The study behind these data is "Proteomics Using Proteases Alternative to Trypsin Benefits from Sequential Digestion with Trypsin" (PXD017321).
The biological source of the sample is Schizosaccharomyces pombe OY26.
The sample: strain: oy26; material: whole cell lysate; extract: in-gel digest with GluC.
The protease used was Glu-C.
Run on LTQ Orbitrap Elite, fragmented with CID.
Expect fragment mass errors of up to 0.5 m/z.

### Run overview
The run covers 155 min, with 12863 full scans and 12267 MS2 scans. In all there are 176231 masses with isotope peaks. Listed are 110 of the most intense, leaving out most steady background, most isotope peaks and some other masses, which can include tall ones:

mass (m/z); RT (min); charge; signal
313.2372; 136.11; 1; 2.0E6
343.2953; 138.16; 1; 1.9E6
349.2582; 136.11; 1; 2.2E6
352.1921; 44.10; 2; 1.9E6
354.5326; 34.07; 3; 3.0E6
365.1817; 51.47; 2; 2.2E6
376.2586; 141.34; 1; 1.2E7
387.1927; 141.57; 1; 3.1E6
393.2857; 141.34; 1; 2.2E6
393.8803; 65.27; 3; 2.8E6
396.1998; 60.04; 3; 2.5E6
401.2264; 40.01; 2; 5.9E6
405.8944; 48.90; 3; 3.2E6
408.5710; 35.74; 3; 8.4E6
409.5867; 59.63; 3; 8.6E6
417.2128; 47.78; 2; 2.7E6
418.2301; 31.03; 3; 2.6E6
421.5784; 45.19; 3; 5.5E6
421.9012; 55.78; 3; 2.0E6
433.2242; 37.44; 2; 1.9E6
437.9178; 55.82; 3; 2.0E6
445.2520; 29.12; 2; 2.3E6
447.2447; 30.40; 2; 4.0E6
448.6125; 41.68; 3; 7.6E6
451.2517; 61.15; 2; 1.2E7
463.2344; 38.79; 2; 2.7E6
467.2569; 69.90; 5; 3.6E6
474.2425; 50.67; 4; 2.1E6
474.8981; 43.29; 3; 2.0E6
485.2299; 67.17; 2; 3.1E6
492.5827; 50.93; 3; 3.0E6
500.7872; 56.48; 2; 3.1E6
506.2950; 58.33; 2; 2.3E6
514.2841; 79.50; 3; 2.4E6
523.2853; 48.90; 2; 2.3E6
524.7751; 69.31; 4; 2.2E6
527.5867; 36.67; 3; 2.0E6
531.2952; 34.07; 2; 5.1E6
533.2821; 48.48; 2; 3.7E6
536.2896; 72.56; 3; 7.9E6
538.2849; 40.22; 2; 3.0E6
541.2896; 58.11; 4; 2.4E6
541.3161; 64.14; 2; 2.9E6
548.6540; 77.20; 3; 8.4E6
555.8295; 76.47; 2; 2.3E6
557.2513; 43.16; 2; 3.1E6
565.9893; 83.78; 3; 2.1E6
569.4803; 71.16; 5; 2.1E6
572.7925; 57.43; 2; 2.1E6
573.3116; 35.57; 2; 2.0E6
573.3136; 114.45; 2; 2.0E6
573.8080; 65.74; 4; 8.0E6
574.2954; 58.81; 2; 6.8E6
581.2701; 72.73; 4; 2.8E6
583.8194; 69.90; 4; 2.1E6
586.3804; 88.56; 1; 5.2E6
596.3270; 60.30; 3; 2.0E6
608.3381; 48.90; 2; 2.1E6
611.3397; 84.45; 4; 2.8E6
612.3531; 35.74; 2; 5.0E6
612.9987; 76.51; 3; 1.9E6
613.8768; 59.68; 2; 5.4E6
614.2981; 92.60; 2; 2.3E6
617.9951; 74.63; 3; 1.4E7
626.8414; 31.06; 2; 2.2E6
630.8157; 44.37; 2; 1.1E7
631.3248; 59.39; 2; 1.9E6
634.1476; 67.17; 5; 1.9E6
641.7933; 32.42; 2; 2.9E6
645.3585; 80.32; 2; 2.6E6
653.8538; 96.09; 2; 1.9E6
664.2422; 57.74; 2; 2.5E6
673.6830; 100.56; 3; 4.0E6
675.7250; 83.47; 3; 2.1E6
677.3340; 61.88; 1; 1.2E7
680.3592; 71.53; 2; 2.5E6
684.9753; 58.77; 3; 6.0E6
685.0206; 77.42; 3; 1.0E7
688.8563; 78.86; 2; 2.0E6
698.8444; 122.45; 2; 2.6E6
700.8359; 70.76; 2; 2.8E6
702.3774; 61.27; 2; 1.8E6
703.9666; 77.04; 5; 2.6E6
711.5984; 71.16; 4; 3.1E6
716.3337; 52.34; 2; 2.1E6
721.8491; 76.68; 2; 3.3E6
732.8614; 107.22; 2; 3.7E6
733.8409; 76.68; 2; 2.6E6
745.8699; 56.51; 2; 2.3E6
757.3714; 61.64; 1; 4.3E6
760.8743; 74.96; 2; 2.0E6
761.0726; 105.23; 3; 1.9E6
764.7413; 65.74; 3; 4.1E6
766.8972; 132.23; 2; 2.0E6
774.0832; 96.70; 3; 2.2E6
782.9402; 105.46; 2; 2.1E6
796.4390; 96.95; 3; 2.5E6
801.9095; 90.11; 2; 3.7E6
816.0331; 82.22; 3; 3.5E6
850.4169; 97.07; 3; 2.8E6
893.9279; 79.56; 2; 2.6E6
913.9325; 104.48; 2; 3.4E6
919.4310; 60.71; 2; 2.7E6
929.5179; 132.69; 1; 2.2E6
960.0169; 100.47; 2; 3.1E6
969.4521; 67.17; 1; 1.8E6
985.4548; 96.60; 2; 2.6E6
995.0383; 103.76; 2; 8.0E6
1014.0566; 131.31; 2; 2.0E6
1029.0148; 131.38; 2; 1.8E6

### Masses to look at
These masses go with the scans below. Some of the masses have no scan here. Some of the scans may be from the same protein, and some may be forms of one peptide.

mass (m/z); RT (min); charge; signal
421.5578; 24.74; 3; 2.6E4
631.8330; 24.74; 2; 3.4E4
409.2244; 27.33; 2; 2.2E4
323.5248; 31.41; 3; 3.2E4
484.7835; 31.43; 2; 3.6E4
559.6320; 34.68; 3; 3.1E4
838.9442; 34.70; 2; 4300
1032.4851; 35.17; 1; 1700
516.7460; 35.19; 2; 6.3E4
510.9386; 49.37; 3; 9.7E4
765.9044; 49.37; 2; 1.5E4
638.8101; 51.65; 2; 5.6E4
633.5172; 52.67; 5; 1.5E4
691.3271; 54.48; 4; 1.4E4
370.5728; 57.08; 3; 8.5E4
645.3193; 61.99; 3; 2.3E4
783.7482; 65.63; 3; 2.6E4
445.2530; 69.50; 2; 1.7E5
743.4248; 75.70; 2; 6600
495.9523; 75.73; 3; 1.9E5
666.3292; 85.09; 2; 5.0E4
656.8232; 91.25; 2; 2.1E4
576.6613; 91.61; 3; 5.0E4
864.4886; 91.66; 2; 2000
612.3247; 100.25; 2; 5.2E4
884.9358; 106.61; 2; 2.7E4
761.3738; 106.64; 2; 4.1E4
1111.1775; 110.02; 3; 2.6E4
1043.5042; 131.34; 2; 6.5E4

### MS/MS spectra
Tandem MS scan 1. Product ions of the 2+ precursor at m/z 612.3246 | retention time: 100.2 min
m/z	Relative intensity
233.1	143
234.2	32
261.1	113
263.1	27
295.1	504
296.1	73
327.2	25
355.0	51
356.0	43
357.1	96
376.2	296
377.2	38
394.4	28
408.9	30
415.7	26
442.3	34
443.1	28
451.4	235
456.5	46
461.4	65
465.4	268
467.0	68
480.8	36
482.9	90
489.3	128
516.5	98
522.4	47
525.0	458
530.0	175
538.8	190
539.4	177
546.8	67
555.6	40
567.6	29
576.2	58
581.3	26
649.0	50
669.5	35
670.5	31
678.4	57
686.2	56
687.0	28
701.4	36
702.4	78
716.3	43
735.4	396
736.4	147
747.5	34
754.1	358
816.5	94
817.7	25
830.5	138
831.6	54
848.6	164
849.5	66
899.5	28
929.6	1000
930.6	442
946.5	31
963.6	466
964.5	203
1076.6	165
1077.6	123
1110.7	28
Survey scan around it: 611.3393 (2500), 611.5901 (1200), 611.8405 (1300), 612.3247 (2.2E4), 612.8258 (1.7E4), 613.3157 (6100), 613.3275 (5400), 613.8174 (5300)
Peak assignments: [(295.1, "y2 +FE"), (394.4, "y3 +V"), (522.4, "y4 +Q"), (678.4, "y5 +R"), (735.4, "y6 +G"), (848.6, "y7 +L"), (963.6, "y8 +D"), (1110.7, "y9 +F"), (261.1, "b2 +LF"), (376.2, "b3 +D"), (489.3, "b4 +L"), (702.4, "b6 +GR"), (830.5, "b7 +Q"), (929.6, "b8 +V"), (465.4, "b8++"), (1076.6, "b9 +F"), (538.8, "b9++"), (946.5, "y8-NH3"), (233.1, "a2"), (461.4, "a4"), (736.4, "y6 13C"), (831.6, "b7 13C"), (849.5, "y7 13C"), (930.6, "b8 13C"), (964.5, "y8 13C"), (1077.6, "b9 13C")]
Ranked matches:
1. LFDLGRQVFE | high, 99%
Source protein: Thiamine-repressible acid phosphatase pho4 (pho4, Q01682)

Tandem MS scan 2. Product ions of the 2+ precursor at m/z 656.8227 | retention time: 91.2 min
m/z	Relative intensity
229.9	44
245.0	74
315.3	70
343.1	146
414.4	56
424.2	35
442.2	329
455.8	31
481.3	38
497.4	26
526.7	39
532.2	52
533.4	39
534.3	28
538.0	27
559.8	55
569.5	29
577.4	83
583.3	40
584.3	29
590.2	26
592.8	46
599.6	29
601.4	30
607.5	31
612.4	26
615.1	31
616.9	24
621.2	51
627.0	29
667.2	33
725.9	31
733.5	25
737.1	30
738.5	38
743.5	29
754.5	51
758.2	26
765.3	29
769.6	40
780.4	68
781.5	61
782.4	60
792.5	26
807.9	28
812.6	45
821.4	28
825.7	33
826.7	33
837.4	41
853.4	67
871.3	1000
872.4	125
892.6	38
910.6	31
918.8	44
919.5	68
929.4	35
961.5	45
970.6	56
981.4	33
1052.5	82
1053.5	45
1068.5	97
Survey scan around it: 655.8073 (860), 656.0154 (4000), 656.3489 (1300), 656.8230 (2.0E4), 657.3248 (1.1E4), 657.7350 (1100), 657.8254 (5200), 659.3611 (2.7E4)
Peak assignments: [(245.0, "y2 +PE"), (871.3, "y10"), (229.9, "b3 +DGG"), (343.1, "b4 +I"), (442.2, "b5 +V"), (667.2, "b8 +PGA"), (981.4, "b12"), (1068.5, "b13 +S"), (424.2, "b5-H2O"), (872.4, "y10 13C")]
Ranked matches:
1. DGGIVPGASVGASPE | high, 99%
Source protein: Acetyl-CoA hydrolase (ach1, Q9UUJ9)

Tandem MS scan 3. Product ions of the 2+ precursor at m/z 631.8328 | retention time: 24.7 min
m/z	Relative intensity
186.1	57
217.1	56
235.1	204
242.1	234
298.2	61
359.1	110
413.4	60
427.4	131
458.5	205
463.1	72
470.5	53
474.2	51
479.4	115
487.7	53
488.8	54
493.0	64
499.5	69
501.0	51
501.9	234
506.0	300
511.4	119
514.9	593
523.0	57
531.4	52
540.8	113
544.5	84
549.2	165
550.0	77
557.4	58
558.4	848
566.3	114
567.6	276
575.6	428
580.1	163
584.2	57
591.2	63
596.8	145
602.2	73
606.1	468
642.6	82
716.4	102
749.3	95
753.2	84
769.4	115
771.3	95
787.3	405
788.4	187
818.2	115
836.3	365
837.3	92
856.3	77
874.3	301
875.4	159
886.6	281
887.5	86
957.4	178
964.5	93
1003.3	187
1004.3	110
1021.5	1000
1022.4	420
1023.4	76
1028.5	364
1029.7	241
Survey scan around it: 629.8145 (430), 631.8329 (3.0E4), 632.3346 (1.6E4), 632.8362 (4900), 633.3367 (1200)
Peak assignments: [(235.1, "y2 +SE"), (749.3, "y7"), (836.3, "y8 +S"), (964.5, "y9 +K"), (1021.5, "y10 +G"), (511.4, "y10++"), (575.6, "y11++ +K"), (242.1, "b2 +LK"), (427.4, "b4 +GK"), (771.3, "b7 +SKE"), (886.6, "b8 +D"), (957.4, "b9 +A"), (479.4, "b9++"), (1028.5, "b10 +A"), (514.9, "b10++"), (558.4, "b11++ +S"), (217.1, "y2-H2O"), (359.1, "y4-H2O"), (837.3, "y8 13C"), (887.5, "b8 13C"), (1022.4, "y10 13C"), (1029.7, "b10 13C")]
Ranked matches:
1. LKGKSKEDAASE | high, 99%
Source protein: Putative acyl-CoA-binding protein (SPBC1539.06, Q9Y7Z3)

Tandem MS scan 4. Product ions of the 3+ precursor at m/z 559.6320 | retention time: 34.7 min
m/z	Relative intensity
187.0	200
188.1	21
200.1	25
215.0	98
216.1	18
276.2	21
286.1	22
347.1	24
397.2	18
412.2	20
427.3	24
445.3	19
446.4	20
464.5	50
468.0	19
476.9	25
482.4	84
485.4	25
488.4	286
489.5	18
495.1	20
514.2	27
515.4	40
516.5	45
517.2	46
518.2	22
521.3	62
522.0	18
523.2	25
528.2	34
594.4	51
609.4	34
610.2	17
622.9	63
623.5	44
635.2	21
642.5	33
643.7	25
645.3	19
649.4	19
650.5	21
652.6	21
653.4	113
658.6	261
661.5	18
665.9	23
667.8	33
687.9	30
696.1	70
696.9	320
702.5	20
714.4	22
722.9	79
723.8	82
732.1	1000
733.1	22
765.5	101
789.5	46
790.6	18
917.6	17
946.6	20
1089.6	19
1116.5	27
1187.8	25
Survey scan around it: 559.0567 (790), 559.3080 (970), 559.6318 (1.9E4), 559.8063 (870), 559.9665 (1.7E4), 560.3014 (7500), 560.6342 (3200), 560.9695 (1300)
Peak assignments: [(276.2, "y2 +KE"), (347.1, "y3 +A"), (446.4, "y4 +V"), (517.2, "y5 +A"), (702.5, "y7 +GK"), (789.5, "y8 +S"), (609.4, "y12++"), (653.4, "y13++ +S"), (732.1, "y15++ +AS"), (215.0, "b2 +DV"), (286.1, "b3 +A"), (665.9, "b14++"), (765.5, "b16++ +AK"), (723.8, "y15-NH3++"), (482.4, "y15-H2O+++"), (187.0, "a2"), (488.4, "b10++ or y15+++"), (790.6, "y8 13C")]
Ranked matches:
1. DVASSKTAQSGKAVAKE | high, 99%
Source protein: DNA-directed RNA polymerases I, II, and III subunit RPABC2 (rpb6, P36595)

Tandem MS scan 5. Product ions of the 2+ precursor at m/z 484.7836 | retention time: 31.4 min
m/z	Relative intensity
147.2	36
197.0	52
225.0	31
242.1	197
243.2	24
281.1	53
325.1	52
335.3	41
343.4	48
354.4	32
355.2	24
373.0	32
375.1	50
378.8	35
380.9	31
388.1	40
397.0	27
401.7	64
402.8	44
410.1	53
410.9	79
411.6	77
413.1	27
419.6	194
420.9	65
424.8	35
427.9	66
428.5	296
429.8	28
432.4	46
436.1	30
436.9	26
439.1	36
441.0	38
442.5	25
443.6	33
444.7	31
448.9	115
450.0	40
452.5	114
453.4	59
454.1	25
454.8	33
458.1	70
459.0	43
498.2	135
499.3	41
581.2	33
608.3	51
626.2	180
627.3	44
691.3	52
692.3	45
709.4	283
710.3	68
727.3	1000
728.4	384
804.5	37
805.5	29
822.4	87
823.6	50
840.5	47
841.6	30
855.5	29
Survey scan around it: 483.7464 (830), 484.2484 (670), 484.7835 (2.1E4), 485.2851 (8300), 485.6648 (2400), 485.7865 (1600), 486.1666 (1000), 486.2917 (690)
Peak assignments: [(498.2, "y4"), (626.2, "y5 +K"), (727.3, "y6 +T"), (855.5, "y7 +K"), (428.5, "y7++"), (242.1, "b2 +LK"), (691.3, "b6"), (822.4, "b7 +M"), (709.4, "y6-H2O"), (225.0, "b2-NH3"), (325.1, "b3-H2O"), (454.1, "b4-NH3"), (804.5, "b7-H2O"), (499.3, "y4 13C"), (627.3, "y5 13C"), (728.4, "y6 13C")]
Ranked matches:
1. LKTKYGMK | high, 99%
Source protein: Putative acyl-CoA-binding protein (SPBC1539.06, Q9Y7Z3)

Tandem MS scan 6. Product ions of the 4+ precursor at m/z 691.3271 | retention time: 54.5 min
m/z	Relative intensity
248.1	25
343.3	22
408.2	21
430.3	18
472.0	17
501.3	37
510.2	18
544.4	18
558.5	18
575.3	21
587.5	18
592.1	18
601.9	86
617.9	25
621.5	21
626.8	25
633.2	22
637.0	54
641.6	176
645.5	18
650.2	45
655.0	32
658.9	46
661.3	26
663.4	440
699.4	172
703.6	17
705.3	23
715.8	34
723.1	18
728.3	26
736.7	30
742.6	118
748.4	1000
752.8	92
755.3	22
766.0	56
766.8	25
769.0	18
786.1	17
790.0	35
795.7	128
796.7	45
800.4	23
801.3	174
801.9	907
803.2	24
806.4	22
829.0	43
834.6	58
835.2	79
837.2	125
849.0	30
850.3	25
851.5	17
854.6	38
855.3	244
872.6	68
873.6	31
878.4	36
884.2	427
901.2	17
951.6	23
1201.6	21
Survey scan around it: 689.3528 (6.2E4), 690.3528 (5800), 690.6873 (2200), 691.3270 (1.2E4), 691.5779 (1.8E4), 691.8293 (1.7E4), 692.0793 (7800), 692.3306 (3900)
Peak assignments: [(575.3, "y5"), (951.6, "y8 +TFK"), (766.0, "y13++"), (801.9, "y14++ +A"), (837.2, "y15++ +A"), (748.4, "y21+++"), (884.2, "y24+++ +SC[Carbamidomethyl]C[Carbamidomethyl]"), (806.4, "b7")]
Ranked matches:
1. [Acetyl]-ASC[Carbamidomethyl]C[Carbamidomethyl]PTSRGAAASNKSYTFKGKEIE | high, 99%
Source protein: Uncharacterized AIM2 family protein C30D10.14 (SPBC30D10.14, O14359)

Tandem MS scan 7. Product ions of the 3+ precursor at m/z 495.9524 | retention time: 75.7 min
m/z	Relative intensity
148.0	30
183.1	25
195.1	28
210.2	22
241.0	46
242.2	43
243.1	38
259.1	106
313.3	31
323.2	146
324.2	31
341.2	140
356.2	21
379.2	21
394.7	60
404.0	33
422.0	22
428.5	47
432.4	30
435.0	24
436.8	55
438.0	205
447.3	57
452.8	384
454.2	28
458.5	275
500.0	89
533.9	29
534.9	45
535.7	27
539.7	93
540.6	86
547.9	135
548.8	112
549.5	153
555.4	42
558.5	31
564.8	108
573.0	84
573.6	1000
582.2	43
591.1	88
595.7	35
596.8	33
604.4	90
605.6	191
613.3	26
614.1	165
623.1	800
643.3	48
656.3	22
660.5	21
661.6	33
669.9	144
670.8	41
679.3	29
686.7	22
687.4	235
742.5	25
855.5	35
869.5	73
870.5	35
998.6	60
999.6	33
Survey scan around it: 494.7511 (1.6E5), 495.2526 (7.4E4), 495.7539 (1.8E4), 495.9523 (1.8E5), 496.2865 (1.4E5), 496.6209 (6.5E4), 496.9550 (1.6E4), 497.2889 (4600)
Peak assignments: [(148.0, "y1 +E"), (573.6, "y9++"), (623.1, "y10++ +V"), (458.5, "y11+++ +K"), (341.2, "b3 +[Acetyl]-AKV"), (855.5, "b7"), (428.5, "b7++"), (605.6, "b10++ +KLL"), (669.9, "b11++ +E"), (259.1, "y2-H2O"), (323.2, "b3-H2O"), (539.7, "b9-H2O++"), (313.3, "a3"), (564.8, "y9-NH3++ or y9-H2O++")]
Ranked matches:
1. [Acetyl]-AKVPRNFKLLEE | high, 99%
Source protein: Ubiquitin-conjugating enzyme spm2 (spm2, O74983)

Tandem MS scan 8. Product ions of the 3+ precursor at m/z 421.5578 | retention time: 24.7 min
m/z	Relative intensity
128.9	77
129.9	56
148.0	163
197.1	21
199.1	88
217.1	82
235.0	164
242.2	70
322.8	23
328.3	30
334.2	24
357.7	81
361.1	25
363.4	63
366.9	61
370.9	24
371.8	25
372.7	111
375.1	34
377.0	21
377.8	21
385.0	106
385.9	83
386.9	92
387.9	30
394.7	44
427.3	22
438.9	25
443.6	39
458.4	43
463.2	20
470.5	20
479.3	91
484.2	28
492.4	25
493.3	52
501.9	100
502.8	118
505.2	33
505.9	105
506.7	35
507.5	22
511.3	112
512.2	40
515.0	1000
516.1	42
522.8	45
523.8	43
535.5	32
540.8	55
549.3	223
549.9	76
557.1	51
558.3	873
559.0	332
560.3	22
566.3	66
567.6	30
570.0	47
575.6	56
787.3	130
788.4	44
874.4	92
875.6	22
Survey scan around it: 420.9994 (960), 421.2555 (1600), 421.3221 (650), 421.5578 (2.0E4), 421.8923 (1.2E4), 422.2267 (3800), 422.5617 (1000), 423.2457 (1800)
Same neutral mass as scan 3, at another charge and at about the same time. The peaks in common include scan 3's b2, b4, b9++, b10++, b11++, y2 and y10++.
Peak assignments: [(148.0, "y1 +E"), (235.0, "y2 +S"), (511.3, "y10++"), (242.2, "b2 +LK"), (427.3, "b4 +GK"), (479.3, "b9++"), (515.0, "b10++ +A"), (558.3, "b11++ +S"), (372.7, "b11+++"), (217.1, "y2-H2O"), (505.9, "b10-H2O++"), (549.3, "b11-H2O++")]
Ranked matches:
1. LKGKSKEDAASE | high, 99%
Source protein: Putative acyl-CoA-binding protein (SPBC1539.06, Q9Y7Z3)

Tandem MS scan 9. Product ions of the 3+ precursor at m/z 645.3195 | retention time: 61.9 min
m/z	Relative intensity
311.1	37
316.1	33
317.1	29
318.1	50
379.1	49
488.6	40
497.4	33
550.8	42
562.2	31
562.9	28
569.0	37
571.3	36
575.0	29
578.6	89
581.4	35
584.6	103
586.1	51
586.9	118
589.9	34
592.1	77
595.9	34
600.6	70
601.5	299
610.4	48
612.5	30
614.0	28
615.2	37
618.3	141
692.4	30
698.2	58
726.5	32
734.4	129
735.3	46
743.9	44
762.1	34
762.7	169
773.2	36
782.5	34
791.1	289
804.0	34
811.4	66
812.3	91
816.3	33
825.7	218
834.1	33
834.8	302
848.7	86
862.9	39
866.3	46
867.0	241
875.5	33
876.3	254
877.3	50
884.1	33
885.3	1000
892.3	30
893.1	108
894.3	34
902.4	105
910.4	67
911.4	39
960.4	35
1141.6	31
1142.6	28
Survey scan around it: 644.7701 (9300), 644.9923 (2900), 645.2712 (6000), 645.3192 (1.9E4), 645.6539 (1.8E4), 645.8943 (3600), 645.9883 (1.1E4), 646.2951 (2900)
Peak assignments: [(902.4, "y17++"), (762.7, "b14++"), (791.1, "b15++ +G"), (834.8, "b16++ +S"), (885.3, "b17++ +T"), (893.1, "y17-H2O++"), (825.7, "b16-H2O++"), (876.3, "b17-H2O++"), (734.4, "y7 or b7")]
Ranked matches:
1. MASSSNRKLPQPPEGSTF | high, 98%
Source protein: Ubiquitin-conjugating enzyme spm2 (spm2, O74983)

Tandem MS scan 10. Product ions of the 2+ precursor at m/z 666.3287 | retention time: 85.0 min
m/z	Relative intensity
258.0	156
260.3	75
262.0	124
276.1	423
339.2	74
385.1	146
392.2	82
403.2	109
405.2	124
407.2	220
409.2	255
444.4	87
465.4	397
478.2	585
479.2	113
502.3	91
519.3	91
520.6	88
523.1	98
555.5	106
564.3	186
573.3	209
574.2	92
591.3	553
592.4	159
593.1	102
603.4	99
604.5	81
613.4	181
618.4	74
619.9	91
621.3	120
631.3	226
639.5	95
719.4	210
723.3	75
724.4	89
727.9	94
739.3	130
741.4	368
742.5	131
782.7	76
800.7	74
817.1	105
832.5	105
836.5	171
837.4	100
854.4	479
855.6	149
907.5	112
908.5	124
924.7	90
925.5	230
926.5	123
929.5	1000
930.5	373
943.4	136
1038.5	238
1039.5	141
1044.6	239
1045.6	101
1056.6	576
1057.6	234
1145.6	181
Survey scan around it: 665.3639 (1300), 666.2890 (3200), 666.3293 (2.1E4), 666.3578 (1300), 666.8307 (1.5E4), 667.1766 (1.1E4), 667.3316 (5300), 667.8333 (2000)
Peak assignments: [(276.1, "y2 +KE"), (407.2, "y3 +M"), (478.2, "y4 +A"), (591.3, "y5 +I"), (719.4, "y6 +Q"), (832.5, "y7 +L"), (929.5, "y8 +P"), (465.4, "y8++"), (1044.6, "y9 +D"), (1145.6, "y10 +T"), (403.2, "b4"), (613.4, "b6 +PL"), (741.4, "b7 +Q"), (854.4, "b8 +I"), (925.5, "b9 +A"), (1056.6, "b10 +M"), (385.1, "b4-H2O"), (723.3, "b7-H2O"), (724.4, "b7-NH3"), (836.5, "b8-H2O"), (907.5, "b9-H2O"), (908.5, "b9-NH3"), (1038.5, "b10-H2O"), (260.3, "a3"), (573.3, "y5-H2O or y10++"), (479.2, "y4 13C"), (592.4, "y5 13C"), (742.5, "b7 13C"), (855.6, "b8 13C"), (926.5, "b9 13C"), (930.5, "y8 13C"), (1045.6, "y9 13C"), (1057.6, "b10 13C")]
Ranked matches:
1. GETDPLQIAMKE | high, 99%
Source protein: DNA-directed RNA polymerases I, II, and III subunit RPABC2 (rpb6, P36595)

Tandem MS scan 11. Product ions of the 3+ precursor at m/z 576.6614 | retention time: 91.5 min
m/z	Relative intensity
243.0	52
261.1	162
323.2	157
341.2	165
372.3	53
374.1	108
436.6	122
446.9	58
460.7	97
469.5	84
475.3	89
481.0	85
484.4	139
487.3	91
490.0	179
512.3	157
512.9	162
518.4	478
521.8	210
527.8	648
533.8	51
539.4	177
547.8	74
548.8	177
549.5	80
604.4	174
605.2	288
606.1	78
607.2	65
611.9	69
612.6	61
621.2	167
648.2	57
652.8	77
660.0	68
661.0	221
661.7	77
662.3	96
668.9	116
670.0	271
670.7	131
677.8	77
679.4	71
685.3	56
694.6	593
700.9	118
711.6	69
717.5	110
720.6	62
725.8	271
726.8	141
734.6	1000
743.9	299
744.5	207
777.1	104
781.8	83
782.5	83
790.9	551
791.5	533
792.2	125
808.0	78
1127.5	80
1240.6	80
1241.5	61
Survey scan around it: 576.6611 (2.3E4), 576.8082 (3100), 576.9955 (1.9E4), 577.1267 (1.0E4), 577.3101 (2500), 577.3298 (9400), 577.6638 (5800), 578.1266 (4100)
Against scan 7, this peptide measures about 242.13 Da heavier. The peaks in common include that scan's b3, b10++ and b11++. Moved by the same mass, divided by the ion's charge: scan 7's y9++ to 694.6 (y11++ here), y10++ to 743.9 (y12++ here).
Peak assignments: [(261.1, "y2 +LE"), (694.6, "y11++"), (743.9, "y12++ +V"), (808.0, "y13++ +K"), (341.2, "b3 +[Acetyl]-AKV"), (548.8, "b9++"), (605.2, "b10++ +L"), (670.0, "b11++ +E"), (734.6, "b12++ +E"), (790.9, "b13++ +L"), (527.8, "b13+++"), (243.0, "y2-H2O"), (372.3, "y3-H2O"), (685.3, "y11-H2O++"), (323.2, "b3-H2O"), (661.0, "b11-H2O++")]
Ranked matches:
1. [Acetyl]-AKVPRNFKLLEELE | high, 99%
Source protein: Ubiquitin-conjugating enzyme spm2 (spm2, O74983)

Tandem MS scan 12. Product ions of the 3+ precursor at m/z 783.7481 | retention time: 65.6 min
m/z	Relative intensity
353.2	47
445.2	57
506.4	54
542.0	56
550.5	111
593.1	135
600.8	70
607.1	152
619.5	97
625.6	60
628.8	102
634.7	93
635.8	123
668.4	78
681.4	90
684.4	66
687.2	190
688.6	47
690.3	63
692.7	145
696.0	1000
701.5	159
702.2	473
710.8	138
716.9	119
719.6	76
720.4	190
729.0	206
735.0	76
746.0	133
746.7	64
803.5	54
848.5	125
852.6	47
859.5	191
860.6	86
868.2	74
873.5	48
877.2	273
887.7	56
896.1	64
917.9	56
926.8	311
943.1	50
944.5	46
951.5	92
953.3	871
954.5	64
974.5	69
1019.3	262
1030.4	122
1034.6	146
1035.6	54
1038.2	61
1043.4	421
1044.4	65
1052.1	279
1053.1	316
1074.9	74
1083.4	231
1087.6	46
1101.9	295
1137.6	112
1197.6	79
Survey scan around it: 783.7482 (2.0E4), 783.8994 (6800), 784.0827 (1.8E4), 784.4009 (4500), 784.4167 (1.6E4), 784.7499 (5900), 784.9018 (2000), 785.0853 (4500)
Peak assignments: -
Ranked matches: not identified

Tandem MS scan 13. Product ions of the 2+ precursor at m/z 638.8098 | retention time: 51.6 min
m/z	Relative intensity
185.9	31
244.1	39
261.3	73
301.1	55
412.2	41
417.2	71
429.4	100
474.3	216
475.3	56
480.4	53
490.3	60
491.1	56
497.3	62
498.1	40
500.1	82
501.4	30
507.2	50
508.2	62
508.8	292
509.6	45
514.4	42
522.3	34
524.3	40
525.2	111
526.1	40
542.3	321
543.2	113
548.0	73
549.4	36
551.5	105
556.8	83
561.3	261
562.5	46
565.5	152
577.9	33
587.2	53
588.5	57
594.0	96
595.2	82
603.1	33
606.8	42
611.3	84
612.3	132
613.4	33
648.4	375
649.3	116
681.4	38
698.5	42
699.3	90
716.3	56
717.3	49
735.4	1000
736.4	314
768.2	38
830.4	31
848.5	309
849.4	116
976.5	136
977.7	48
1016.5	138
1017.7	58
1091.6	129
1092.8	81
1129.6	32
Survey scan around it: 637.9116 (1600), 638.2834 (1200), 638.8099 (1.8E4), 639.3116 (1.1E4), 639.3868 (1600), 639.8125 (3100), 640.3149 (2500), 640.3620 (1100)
Peak assignments: [(261.3, "y2 +IE"), (417.2, "y3 +R"), (474.3, "y4 +G"), (561.3, "y5 +S"), (648.4, "y6 +S"), (735.4, "y7 +S"), (848.5, "y8 +L"), (976.5, "y9 +Q"), (1091.6, "y10 +D"), (301.1, "b3 +NAD"), (429.4, "b4 +Q"), (542.3, "b5 +L"), (716.3, "b7 +SS"), (1016.5, "b10 +SGR"), (508.8, "b10++"), (1129.6, "b11 +I"), (565.5, "b11++"), (830.4, "y8-H2O"), (412.2, "b4-NH3"), (524.3, "b5-H2O"), (525.2, "b5-NH3"), (611.3, "b6-H2O"), (612.3, "b6-NH3"), (698.5, "b7-H2O"), (699.3, "b7-NH3"), (514.4, "a5"), (475.3, "y4 13C"), (526.1, "b5-NH3 13C"), (543.2, "b5 13C"), (562.5, "y5 13C"), (613.4, "b6-NH3 13C"), (649.3, "y6 13C"), (736.4, "y7 13C"), (849.4, "y8 13C"), (977.7, "y9 13C"), (1017.7, "b10 13C")]
Ranked matches:
1. NADQLSSSGRIE | high, 99%
Source protein: Thiamine-repressible acid phosphatase pho4 (pho4, Q01682)

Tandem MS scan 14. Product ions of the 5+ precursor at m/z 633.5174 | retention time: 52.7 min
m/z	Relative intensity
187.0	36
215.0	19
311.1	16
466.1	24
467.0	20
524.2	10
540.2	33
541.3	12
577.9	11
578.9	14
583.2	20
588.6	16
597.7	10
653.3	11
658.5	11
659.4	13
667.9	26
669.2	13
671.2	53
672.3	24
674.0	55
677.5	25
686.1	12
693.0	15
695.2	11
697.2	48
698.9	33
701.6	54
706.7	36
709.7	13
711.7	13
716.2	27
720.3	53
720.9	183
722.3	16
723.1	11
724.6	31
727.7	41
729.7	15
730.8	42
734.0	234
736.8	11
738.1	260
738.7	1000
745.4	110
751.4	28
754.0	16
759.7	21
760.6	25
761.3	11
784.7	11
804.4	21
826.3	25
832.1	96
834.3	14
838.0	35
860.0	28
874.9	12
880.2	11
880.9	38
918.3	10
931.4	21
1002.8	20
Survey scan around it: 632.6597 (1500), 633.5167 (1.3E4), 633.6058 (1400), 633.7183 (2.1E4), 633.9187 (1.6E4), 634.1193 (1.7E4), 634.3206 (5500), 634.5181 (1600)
Peak assignments: [(540.2, "y4"), (931.4, "y7 +PYM"), (466.1, "y7++"), (701.6, "b15++"), (745.4, "b22+++"), (832.1, "b24+++ +PY"), (541.3, "y4 13C")]
Ranked matches:
1. DVASSKTAQSGKAVAKEDRTTTPYMTKYE | high, 99%
Source protein: DNA-directed RNA polymerases I, II, and III subunit RPABC2 (rpb6, P36595)

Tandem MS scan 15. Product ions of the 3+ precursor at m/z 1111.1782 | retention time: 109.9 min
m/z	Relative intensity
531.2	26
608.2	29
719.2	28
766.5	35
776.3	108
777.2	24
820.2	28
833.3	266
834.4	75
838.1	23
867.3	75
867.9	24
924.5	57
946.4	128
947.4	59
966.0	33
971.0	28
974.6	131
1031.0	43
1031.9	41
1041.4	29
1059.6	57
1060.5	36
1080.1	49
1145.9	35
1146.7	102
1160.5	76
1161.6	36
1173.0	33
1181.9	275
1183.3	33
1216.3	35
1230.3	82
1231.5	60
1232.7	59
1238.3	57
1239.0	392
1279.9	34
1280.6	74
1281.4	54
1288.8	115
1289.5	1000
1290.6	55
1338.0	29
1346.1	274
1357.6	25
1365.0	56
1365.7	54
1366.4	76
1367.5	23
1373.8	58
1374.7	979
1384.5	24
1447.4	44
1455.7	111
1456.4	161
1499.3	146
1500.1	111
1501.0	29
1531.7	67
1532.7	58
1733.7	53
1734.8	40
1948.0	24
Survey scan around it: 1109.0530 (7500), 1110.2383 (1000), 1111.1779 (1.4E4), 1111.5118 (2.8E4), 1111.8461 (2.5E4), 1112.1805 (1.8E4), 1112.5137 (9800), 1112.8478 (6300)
Peak assignments: [(608.2, "y5"), (776.3, "y7 +PA"), (833.3, "y8 +G"), (946.4, "y9 +L"), (1059.6, "y10 +I"), (1160.5, "y11 +T"), (1231.5, "y12 +A"), (1531.7, "y14 +WN"), (1733.7, "y16 +SD"), (867.3, "y16++"), (1948.0, "y18 +TL"), (974.6, "y18++"), (1031.0, "y19++ +I"), (1145.9, "y21++ +DD"), (1181.9, "y22++ +A"), (1239.0, "y23++ +N"), (1289.5, "y24++ +T"), (1346.1, "y25++ +L"), (1455.7, "y27++ +YG"), (1499.3, "y28++ +S"), (1384.5, "b13"), (1230.3, "y23-NH3++"), (1366.4, "b13-H2O"), (777.2, "y7 13C"), (947.4, "y9 13C"), (1060.5, "y10 13C"), (1161.6, "y11 13C"), (1532.7, "y14 13C"), (1734.8, "y16 13C")]
Ranked matches:
1. SSC[Carbamidomethyl]SYGLTNADDITLSDWNATILGPAHSVHE | high, 99%
Source protein: Ubiquitin-conjugating enzyme spm2 (spm2, O74983)

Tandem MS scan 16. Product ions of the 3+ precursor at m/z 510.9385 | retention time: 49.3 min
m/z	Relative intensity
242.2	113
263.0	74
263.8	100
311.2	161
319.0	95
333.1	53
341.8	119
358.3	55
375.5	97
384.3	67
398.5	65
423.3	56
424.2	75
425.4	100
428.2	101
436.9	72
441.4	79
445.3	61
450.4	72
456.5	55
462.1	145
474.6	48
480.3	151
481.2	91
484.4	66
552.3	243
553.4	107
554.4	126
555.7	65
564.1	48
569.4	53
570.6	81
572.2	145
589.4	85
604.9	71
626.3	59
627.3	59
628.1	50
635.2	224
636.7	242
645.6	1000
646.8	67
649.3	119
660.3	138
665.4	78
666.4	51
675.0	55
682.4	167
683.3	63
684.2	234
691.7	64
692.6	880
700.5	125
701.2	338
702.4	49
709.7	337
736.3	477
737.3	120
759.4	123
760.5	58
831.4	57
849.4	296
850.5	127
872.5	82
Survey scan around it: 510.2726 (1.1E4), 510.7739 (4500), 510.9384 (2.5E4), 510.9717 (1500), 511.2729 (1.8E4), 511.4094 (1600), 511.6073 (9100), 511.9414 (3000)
Peak assignments: [(263.0, "y2 +DE"), (649.3, "y5 +KEE"), (736.3, "y6 +S"), (849.4, "y7 +L"), (425.4, "y7++"), (645.6, "y11++"), (709.7, "y12++ +Q"), (242.2, "b2 +LQ"), (441.4, "b4 +KA"), (554.4, "b5 +I"), (682.4, "b6 +Q"), (341.8, "b6++"), (398.5, "b7++ +L"), (570.6, "b10++ +SKE"), (635.2, "b11++ +E"), (692.6, "b12++ +D"), (831.4, "y7-H2O"), (480.3, "y8-H2O++"), (423.3, "b4-H2O"), (683.3, "b6 13C"), (737.3, "y6 13C"), (850.5, "y7 13C")]
Ranked matches:
1. LQKAIQLSKEEDE | high, 99%
Source protein: Epsin-1 (ent1, O74423)

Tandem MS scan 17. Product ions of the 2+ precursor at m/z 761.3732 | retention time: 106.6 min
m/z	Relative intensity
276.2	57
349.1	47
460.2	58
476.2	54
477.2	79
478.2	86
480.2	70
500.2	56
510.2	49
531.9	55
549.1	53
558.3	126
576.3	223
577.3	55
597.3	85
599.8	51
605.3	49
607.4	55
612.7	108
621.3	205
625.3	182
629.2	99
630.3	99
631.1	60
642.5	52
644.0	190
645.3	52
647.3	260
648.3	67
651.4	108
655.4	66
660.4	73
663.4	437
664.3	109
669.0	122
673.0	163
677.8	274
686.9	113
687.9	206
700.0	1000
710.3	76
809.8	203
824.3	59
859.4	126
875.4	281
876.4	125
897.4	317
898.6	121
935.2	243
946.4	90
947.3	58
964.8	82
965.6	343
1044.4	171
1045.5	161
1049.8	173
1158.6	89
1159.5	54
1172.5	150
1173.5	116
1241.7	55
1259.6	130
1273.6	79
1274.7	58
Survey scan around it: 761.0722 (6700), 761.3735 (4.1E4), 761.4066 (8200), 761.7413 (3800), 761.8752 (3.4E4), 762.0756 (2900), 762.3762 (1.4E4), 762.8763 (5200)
Peak assignments: [(478.2, "y4"), (625.3, "y5 +F"), (859.4, "y7 +SF"), (946.4, "y8 +S"), (1045.5, "y9 +V"), (1173.5, "y10 +K"), (651.4, "y11++ +Q"), (349.1, "b3 +GYQ"), (477.2, "b4 +K"), (576.3, "b5 +V"), (663.4, "b6 +S"), (897.4, "b8 +SF"), (1044.4, "b9 +F"), (1172.5, "b10 +Q"), (1259.6, "b11 +S"), (630.3, "b11++"), (686.9, "b12++ +L"), (607.4, "y5-H2O"), (558.3, "b5-H2O"), (645.3, "b6-H2O"), (577.3, "b5 13C"), (664.3, "b6 13C"), (898.6, "b8 13C"), (947.3, "y8 13C")]
Ranked matches:
1. GYQKVSSFFQSLM | high, 99%
Source protein: Uncharacterized AIM2 family protein C30D10.14 (SPBC30D10.14, O14359)

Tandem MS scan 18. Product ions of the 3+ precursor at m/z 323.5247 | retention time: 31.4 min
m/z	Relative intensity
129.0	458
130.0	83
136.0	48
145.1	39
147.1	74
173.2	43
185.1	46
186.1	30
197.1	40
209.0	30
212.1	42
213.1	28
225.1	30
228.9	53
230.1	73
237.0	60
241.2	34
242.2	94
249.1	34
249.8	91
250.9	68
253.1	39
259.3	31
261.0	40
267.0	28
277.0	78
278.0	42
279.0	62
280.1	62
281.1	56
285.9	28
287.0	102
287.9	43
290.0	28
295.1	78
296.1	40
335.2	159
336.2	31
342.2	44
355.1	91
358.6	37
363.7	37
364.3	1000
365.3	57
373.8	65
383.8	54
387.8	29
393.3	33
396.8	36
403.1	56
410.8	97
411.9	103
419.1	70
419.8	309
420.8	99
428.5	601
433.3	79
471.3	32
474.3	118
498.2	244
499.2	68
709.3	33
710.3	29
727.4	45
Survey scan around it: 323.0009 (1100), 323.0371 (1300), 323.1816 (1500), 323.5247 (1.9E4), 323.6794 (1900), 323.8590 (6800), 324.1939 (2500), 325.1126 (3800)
The same neutral mass as scan 5, at another charge and at about the same time. Recurring here: scan 5's b2, y4, y6 and y7++.
Peak assignments: [(147.1, "y1 +K"), (335.2, "y3 +GM"), (498.2, "y4 +Y"), (249.8, "y4++"), (727.4, "y6 +TK"), (364.3, "y6++"), (428.5, "y7++ +K"), (242.2, "b2 +LK"), (471.3, "b4 +TK"), (411.9, "b7++ +YGM"), (129.0, "y1-H2O"), (355.1, "y6-H2O++"), (136.0, "imm Y"), (499.2, "y4 13C")]
Ranked matches:
1. LKTKYGMK | high, 99%
Source protein: Putative acyl-CoA-binding protein (SPBC1539.06, Q9Y7Z3)

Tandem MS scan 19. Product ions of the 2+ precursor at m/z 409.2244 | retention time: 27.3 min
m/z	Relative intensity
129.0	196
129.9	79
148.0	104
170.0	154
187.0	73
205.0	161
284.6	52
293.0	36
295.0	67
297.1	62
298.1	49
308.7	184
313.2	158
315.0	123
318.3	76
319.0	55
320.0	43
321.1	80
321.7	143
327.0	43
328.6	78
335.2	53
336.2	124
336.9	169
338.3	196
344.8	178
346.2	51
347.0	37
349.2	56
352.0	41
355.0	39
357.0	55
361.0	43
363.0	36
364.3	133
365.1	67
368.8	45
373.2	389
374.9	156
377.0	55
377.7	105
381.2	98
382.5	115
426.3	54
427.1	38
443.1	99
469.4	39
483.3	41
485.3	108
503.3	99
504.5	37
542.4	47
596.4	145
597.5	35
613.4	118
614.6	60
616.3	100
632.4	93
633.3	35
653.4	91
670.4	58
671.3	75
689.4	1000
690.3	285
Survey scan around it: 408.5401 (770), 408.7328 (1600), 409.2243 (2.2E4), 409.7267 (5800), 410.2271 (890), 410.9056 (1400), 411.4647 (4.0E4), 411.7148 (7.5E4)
Peak assignments: [(148.0, "y1 +E"), (205.0, "y2 +G"), (318.3, "y3 +L"), (374.9, "y4 +G"), (503.3, "y5 +K"), (632.4, "y6 +E"), (689.4, "y7 +G"), (315.0, "b3 +KGE"), (443.1, "b4 +K"), (613.4, "b6 +GL"), (670.4, "b7 +G"), (187.0, "y2-H2O"), (357.0, "y4-H2O"), (485.3, "y5-H2O"), (671.3, "y7-H2O"), (297.1, "b3-H2O"), (483.3, "b5-NH3"), (653.4, "b7-NH3"), (614.6, "b6 13C"), (633.3, "y6 13C"), (690.3, "y7 13C")]
Ranked matches:
1. KGEKGLGE | high, 99%
Source protein: Ubiquitin-conjugating enzyme spm2 (spm2, O74983)

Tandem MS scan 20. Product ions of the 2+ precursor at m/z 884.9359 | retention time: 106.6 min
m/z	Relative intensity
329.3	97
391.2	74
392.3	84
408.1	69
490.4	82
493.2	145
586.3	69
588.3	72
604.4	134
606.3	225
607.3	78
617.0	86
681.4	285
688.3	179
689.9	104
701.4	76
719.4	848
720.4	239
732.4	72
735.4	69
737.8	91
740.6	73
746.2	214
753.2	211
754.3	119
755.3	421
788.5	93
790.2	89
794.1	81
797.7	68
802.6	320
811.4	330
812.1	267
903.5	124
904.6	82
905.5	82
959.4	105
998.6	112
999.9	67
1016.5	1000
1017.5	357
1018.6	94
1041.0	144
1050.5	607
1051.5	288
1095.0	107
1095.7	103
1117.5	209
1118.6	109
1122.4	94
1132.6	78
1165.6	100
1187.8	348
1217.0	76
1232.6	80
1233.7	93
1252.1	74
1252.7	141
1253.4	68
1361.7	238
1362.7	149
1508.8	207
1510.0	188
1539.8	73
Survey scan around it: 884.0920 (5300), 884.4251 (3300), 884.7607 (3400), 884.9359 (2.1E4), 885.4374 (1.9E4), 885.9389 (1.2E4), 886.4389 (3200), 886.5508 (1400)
Peak assignments: [(408.1, "y3 +FLE"), (753.2, "y6 +TDE"), (1050.5, "y9 +PSI"), (1165.6, "y10 +D"), (1539.8, "y13 +VKF"), (329.3, "b3 +TQV"), (604.4, "b5 +KF"), (719.4, "b6 +D"), (903.5, "b8 +PS"), (1016.5, "b9 +I"), (1117.5, "b10 +T"), (1232.6, "b11 +D"), (617.0, "b11++"), (1361.7, "b12 +E"), (681.4, "b12++"), (1508.8, "b13 +F"), (755.3, "b13++"), (811.4, "b14++ +L"), (391.2, "y3-NH3"), (735.4, "y6-H2O"), (586.3, "b5-H2O"), (701.4, "b6-H2O"), (998.6, "b9-H2O"), (802.6, "b14-H2O++"), (720.4, "b6 13C"), (754.3, "y6 13C"), (904.6, "b8 13C"), (1017.5, "b9 13C"), (1051.5, "y9 13C"), (1118.6, "b10 13C"), (1362.7, "b12 13C"), (1510.0, "b13 13C")]
Ranked matches:
1. TQVKFDPSITDEFLE | high, 99%
Source protein: dTTP/UTP pyrophosphatase (SPAC3G6.03c, O14141)

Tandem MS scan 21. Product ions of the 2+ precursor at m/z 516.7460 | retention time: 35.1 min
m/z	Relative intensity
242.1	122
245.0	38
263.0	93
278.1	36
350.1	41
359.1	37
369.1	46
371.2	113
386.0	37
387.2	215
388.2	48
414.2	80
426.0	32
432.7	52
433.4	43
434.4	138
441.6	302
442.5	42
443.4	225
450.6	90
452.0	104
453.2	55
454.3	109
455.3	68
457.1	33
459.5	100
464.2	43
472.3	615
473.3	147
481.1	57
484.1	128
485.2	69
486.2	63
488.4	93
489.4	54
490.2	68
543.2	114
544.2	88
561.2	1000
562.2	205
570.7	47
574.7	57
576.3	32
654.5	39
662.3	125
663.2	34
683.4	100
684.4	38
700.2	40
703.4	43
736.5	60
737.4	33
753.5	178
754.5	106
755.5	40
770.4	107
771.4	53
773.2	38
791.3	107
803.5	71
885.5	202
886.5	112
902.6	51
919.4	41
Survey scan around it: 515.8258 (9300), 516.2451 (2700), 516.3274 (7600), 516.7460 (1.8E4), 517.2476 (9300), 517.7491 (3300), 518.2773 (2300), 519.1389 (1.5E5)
Peak assignments: [(263.0, "y2 +DE"), (350.1, "y3 +S"), (464.2, "y4 +N"), (561.2, "y5 +P"), (662.3, "y6 +T"), (791.3, "y7 +E"), (919.4, "y8 +K"), (242.1, "b2 +LK"), (371.2, "b3 +E"), (472.3, "b4 +T"), (683.4, "b6 +PN"), (770.4, "b7 +S"), (885.5, "b8 +D"), (443.4, "b8++"), (245.0, "y2-H2O"), (543.2, "y5-H2O"), (773.2, "y7-H2O"), (454.3, "b4-H2O"), (753.5, "b7-NH3"), (473.3, "b4 13C"), (562.2, "y5 13C"), (663.2, "y6 13C"), (684.4, "b6 13C"), (754.5, "b7-NH3 13C"), (771.4, "b7 13C"), (886.5, "b8 13C")]
Ranked matches:
1. LKETPNSDE | high, 99%
Source protein: Putative acyl-CoA-binding protein (SPBC1539.06, Q9Y7Z3)

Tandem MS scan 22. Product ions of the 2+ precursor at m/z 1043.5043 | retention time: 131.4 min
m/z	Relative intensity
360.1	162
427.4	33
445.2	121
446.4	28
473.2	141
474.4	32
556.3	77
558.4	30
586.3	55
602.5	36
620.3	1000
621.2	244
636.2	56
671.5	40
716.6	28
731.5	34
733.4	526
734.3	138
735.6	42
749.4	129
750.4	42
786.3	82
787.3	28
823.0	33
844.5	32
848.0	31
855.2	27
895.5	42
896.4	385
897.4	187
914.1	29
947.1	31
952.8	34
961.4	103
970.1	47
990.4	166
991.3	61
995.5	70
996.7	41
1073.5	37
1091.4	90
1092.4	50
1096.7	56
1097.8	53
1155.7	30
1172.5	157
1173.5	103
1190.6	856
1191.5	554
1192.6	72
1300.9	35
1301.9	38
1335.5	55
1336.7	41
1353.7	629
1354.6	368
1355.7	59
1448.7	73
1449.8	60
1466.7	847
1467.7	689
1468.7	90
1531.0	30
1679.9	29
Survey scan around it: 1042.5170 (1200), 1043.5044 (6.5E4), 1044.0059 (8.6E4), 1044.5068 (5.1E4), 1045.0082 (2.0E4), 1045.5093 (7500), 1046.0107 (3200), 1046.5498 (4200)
Peak assignments: [(620.3, "y5"), (733.4, "y6 +L"), (896.4, "y7 +Y"), (995.5, "y8 +V"), (556.3, "b6"), (786.3, "b8 +DD"), (990.4, "b10 +GF"), (1091.4, "b11 +T"), (1190.6, "b12 +V"), (1353.7, "b13 +Y"), (1466.7, "b14 +L"), (1073.5, "b11-H2O"), (1172.5, "b12-H2O"), (1335.5, "b13-H2O"), (1448.7, "b14-H2O"), (621.2, "y5 13C"), (734.3, "y6 13C"), (787.3, "b8 13C"), (897.4, "y7 13C"), (991.3, "b10 13C"), (996.7, "y8 13C"), (1092.4, "b11 13C"), (1191.5, "b12 13C"), (1354.6, "b13 13C"), (1467.7, "b14 13C")]
Ranked matches:
1. GADKLADDGFTVYLPDFLE | high, 99%
Source protein: Uncharacterized AIM2 family protein C30D10.14 (SPBC30D10.14, O14359)

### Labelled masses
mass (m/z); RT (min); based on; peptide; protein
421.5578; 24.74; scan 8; LKGKSKEDAASE; SPBC1539.06
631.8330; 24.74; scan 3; LKGKSKEDAASE; SPBC1539.06
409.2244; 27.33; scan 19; KGEKGLGE; spm2
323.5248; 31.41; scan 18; LKTKYGMK; SPBC1539.06
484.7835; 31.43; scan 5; LKTKYGMK; SPBC1539.06
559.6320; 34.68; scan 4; DVASSKTAQSGKAVAKE; rpb6
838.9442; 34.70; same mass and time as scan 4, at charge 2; DVASSKTAQSGKAVAKE; rpb6
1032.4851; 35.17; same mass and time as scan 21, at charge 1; LKETPNSDE; SPBC1539.06
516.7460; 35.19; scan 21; LKETPNSDE; SPBC1539.06
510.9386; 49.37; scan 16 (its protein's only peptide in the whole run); LQKAIQLSKEEDE; ent1 (rests on one peptide)
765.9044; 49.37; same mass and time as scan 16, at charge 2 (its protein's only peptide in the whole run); LQKAIQLSKEEDE; ent1 (rests on one peptide)
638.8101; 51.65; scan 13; NADQLSSSGRIE; pho4
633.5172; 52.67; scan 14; DVASSKTAQSGKAVAKEDRTTTPYMTKYE; rpb6
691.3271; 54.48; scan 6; [Acetyl]-ASC[Carbamidomethyl]C[Carbamidomethyl]PTSRGAAASNKSYTFKGKEIE; SPBC30D10.14
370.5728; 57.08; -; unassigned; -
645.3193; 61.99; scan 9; MASSSNRKLPQPPEGSTF; spm2
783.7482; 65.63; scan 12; unassigned; -
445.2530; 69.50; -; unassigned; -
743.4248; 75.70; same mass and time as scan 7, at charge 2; [Acetyl]-AKVPRNFKLLEE; spm2
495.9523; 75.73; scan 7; [Acetyl]-AKVPRNFKLLEE; spm2
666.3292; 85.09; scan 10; GETDPLQIAMKE; rpb6
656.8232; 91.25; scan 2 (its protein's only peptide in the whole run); DGGIVPGASVGASPE; ach1 (rests on one peptide)
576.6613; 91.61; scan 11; [Acetyl]-AKVPRNFKLLEELE; spm2
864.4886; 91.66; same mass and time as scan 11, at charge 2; [Acetyl]-AKVPRNFKLLEELE; spm2
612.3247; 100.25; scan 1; LFDLGRQVFE; pho4
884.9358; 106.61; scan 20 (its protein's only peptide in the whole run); TQVKFDPSITDEFLE; SPAC3G6.03c (rests on one peptide)
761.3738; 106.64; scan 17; GYQKVSSFFQSLM; SPBC30D10.14
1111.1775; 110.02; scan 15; SSC[Carbamidomethyl]SYGLTNADDITLSDWNATILGPAHSVHE; spm2
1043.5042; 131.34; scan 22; GADKLADDGFTVYLPDFLE; SPBC30D10.14

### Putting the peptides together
- Scans 1 and 13: 2 peptides of Thiamine-repressible acid phosphatase pho4 (pho4, Q01682). These scans cover residues 126-147 of its 463 residues.
- Scans 3, 5, 8, 18 and 21: 3 peptides of Putative acyl-CoA-binding protein (SPBC1539.06, Q9Y7Z3). These scans cover residues 15-23, 61-72 and 80-87 of its 87 residues.
- Scans 4, 10 and 14: 3 peptides of DNA-directed RNA polymerases I, II, and III subunit RPABC2 (rpb6, P36595). These scans cover residues 51-79 and 103-114 of its 142 residues.
- Scans 6, 17 and 22: 3 peptides of Uncharacterized AIM2 family protein C30D10.14 (SPBC30D10.14, O14359). These scans cover residues 2-26, 61-79 and 237-249 of its 249 residues.
- Scans 7, 9, 11, 15 and 19: 5 peptides of Ubiquitin-conjugating enzyme spm2 (spm2, O74983). These scans cover residues 2-54 and 121-138 of its 139 residues.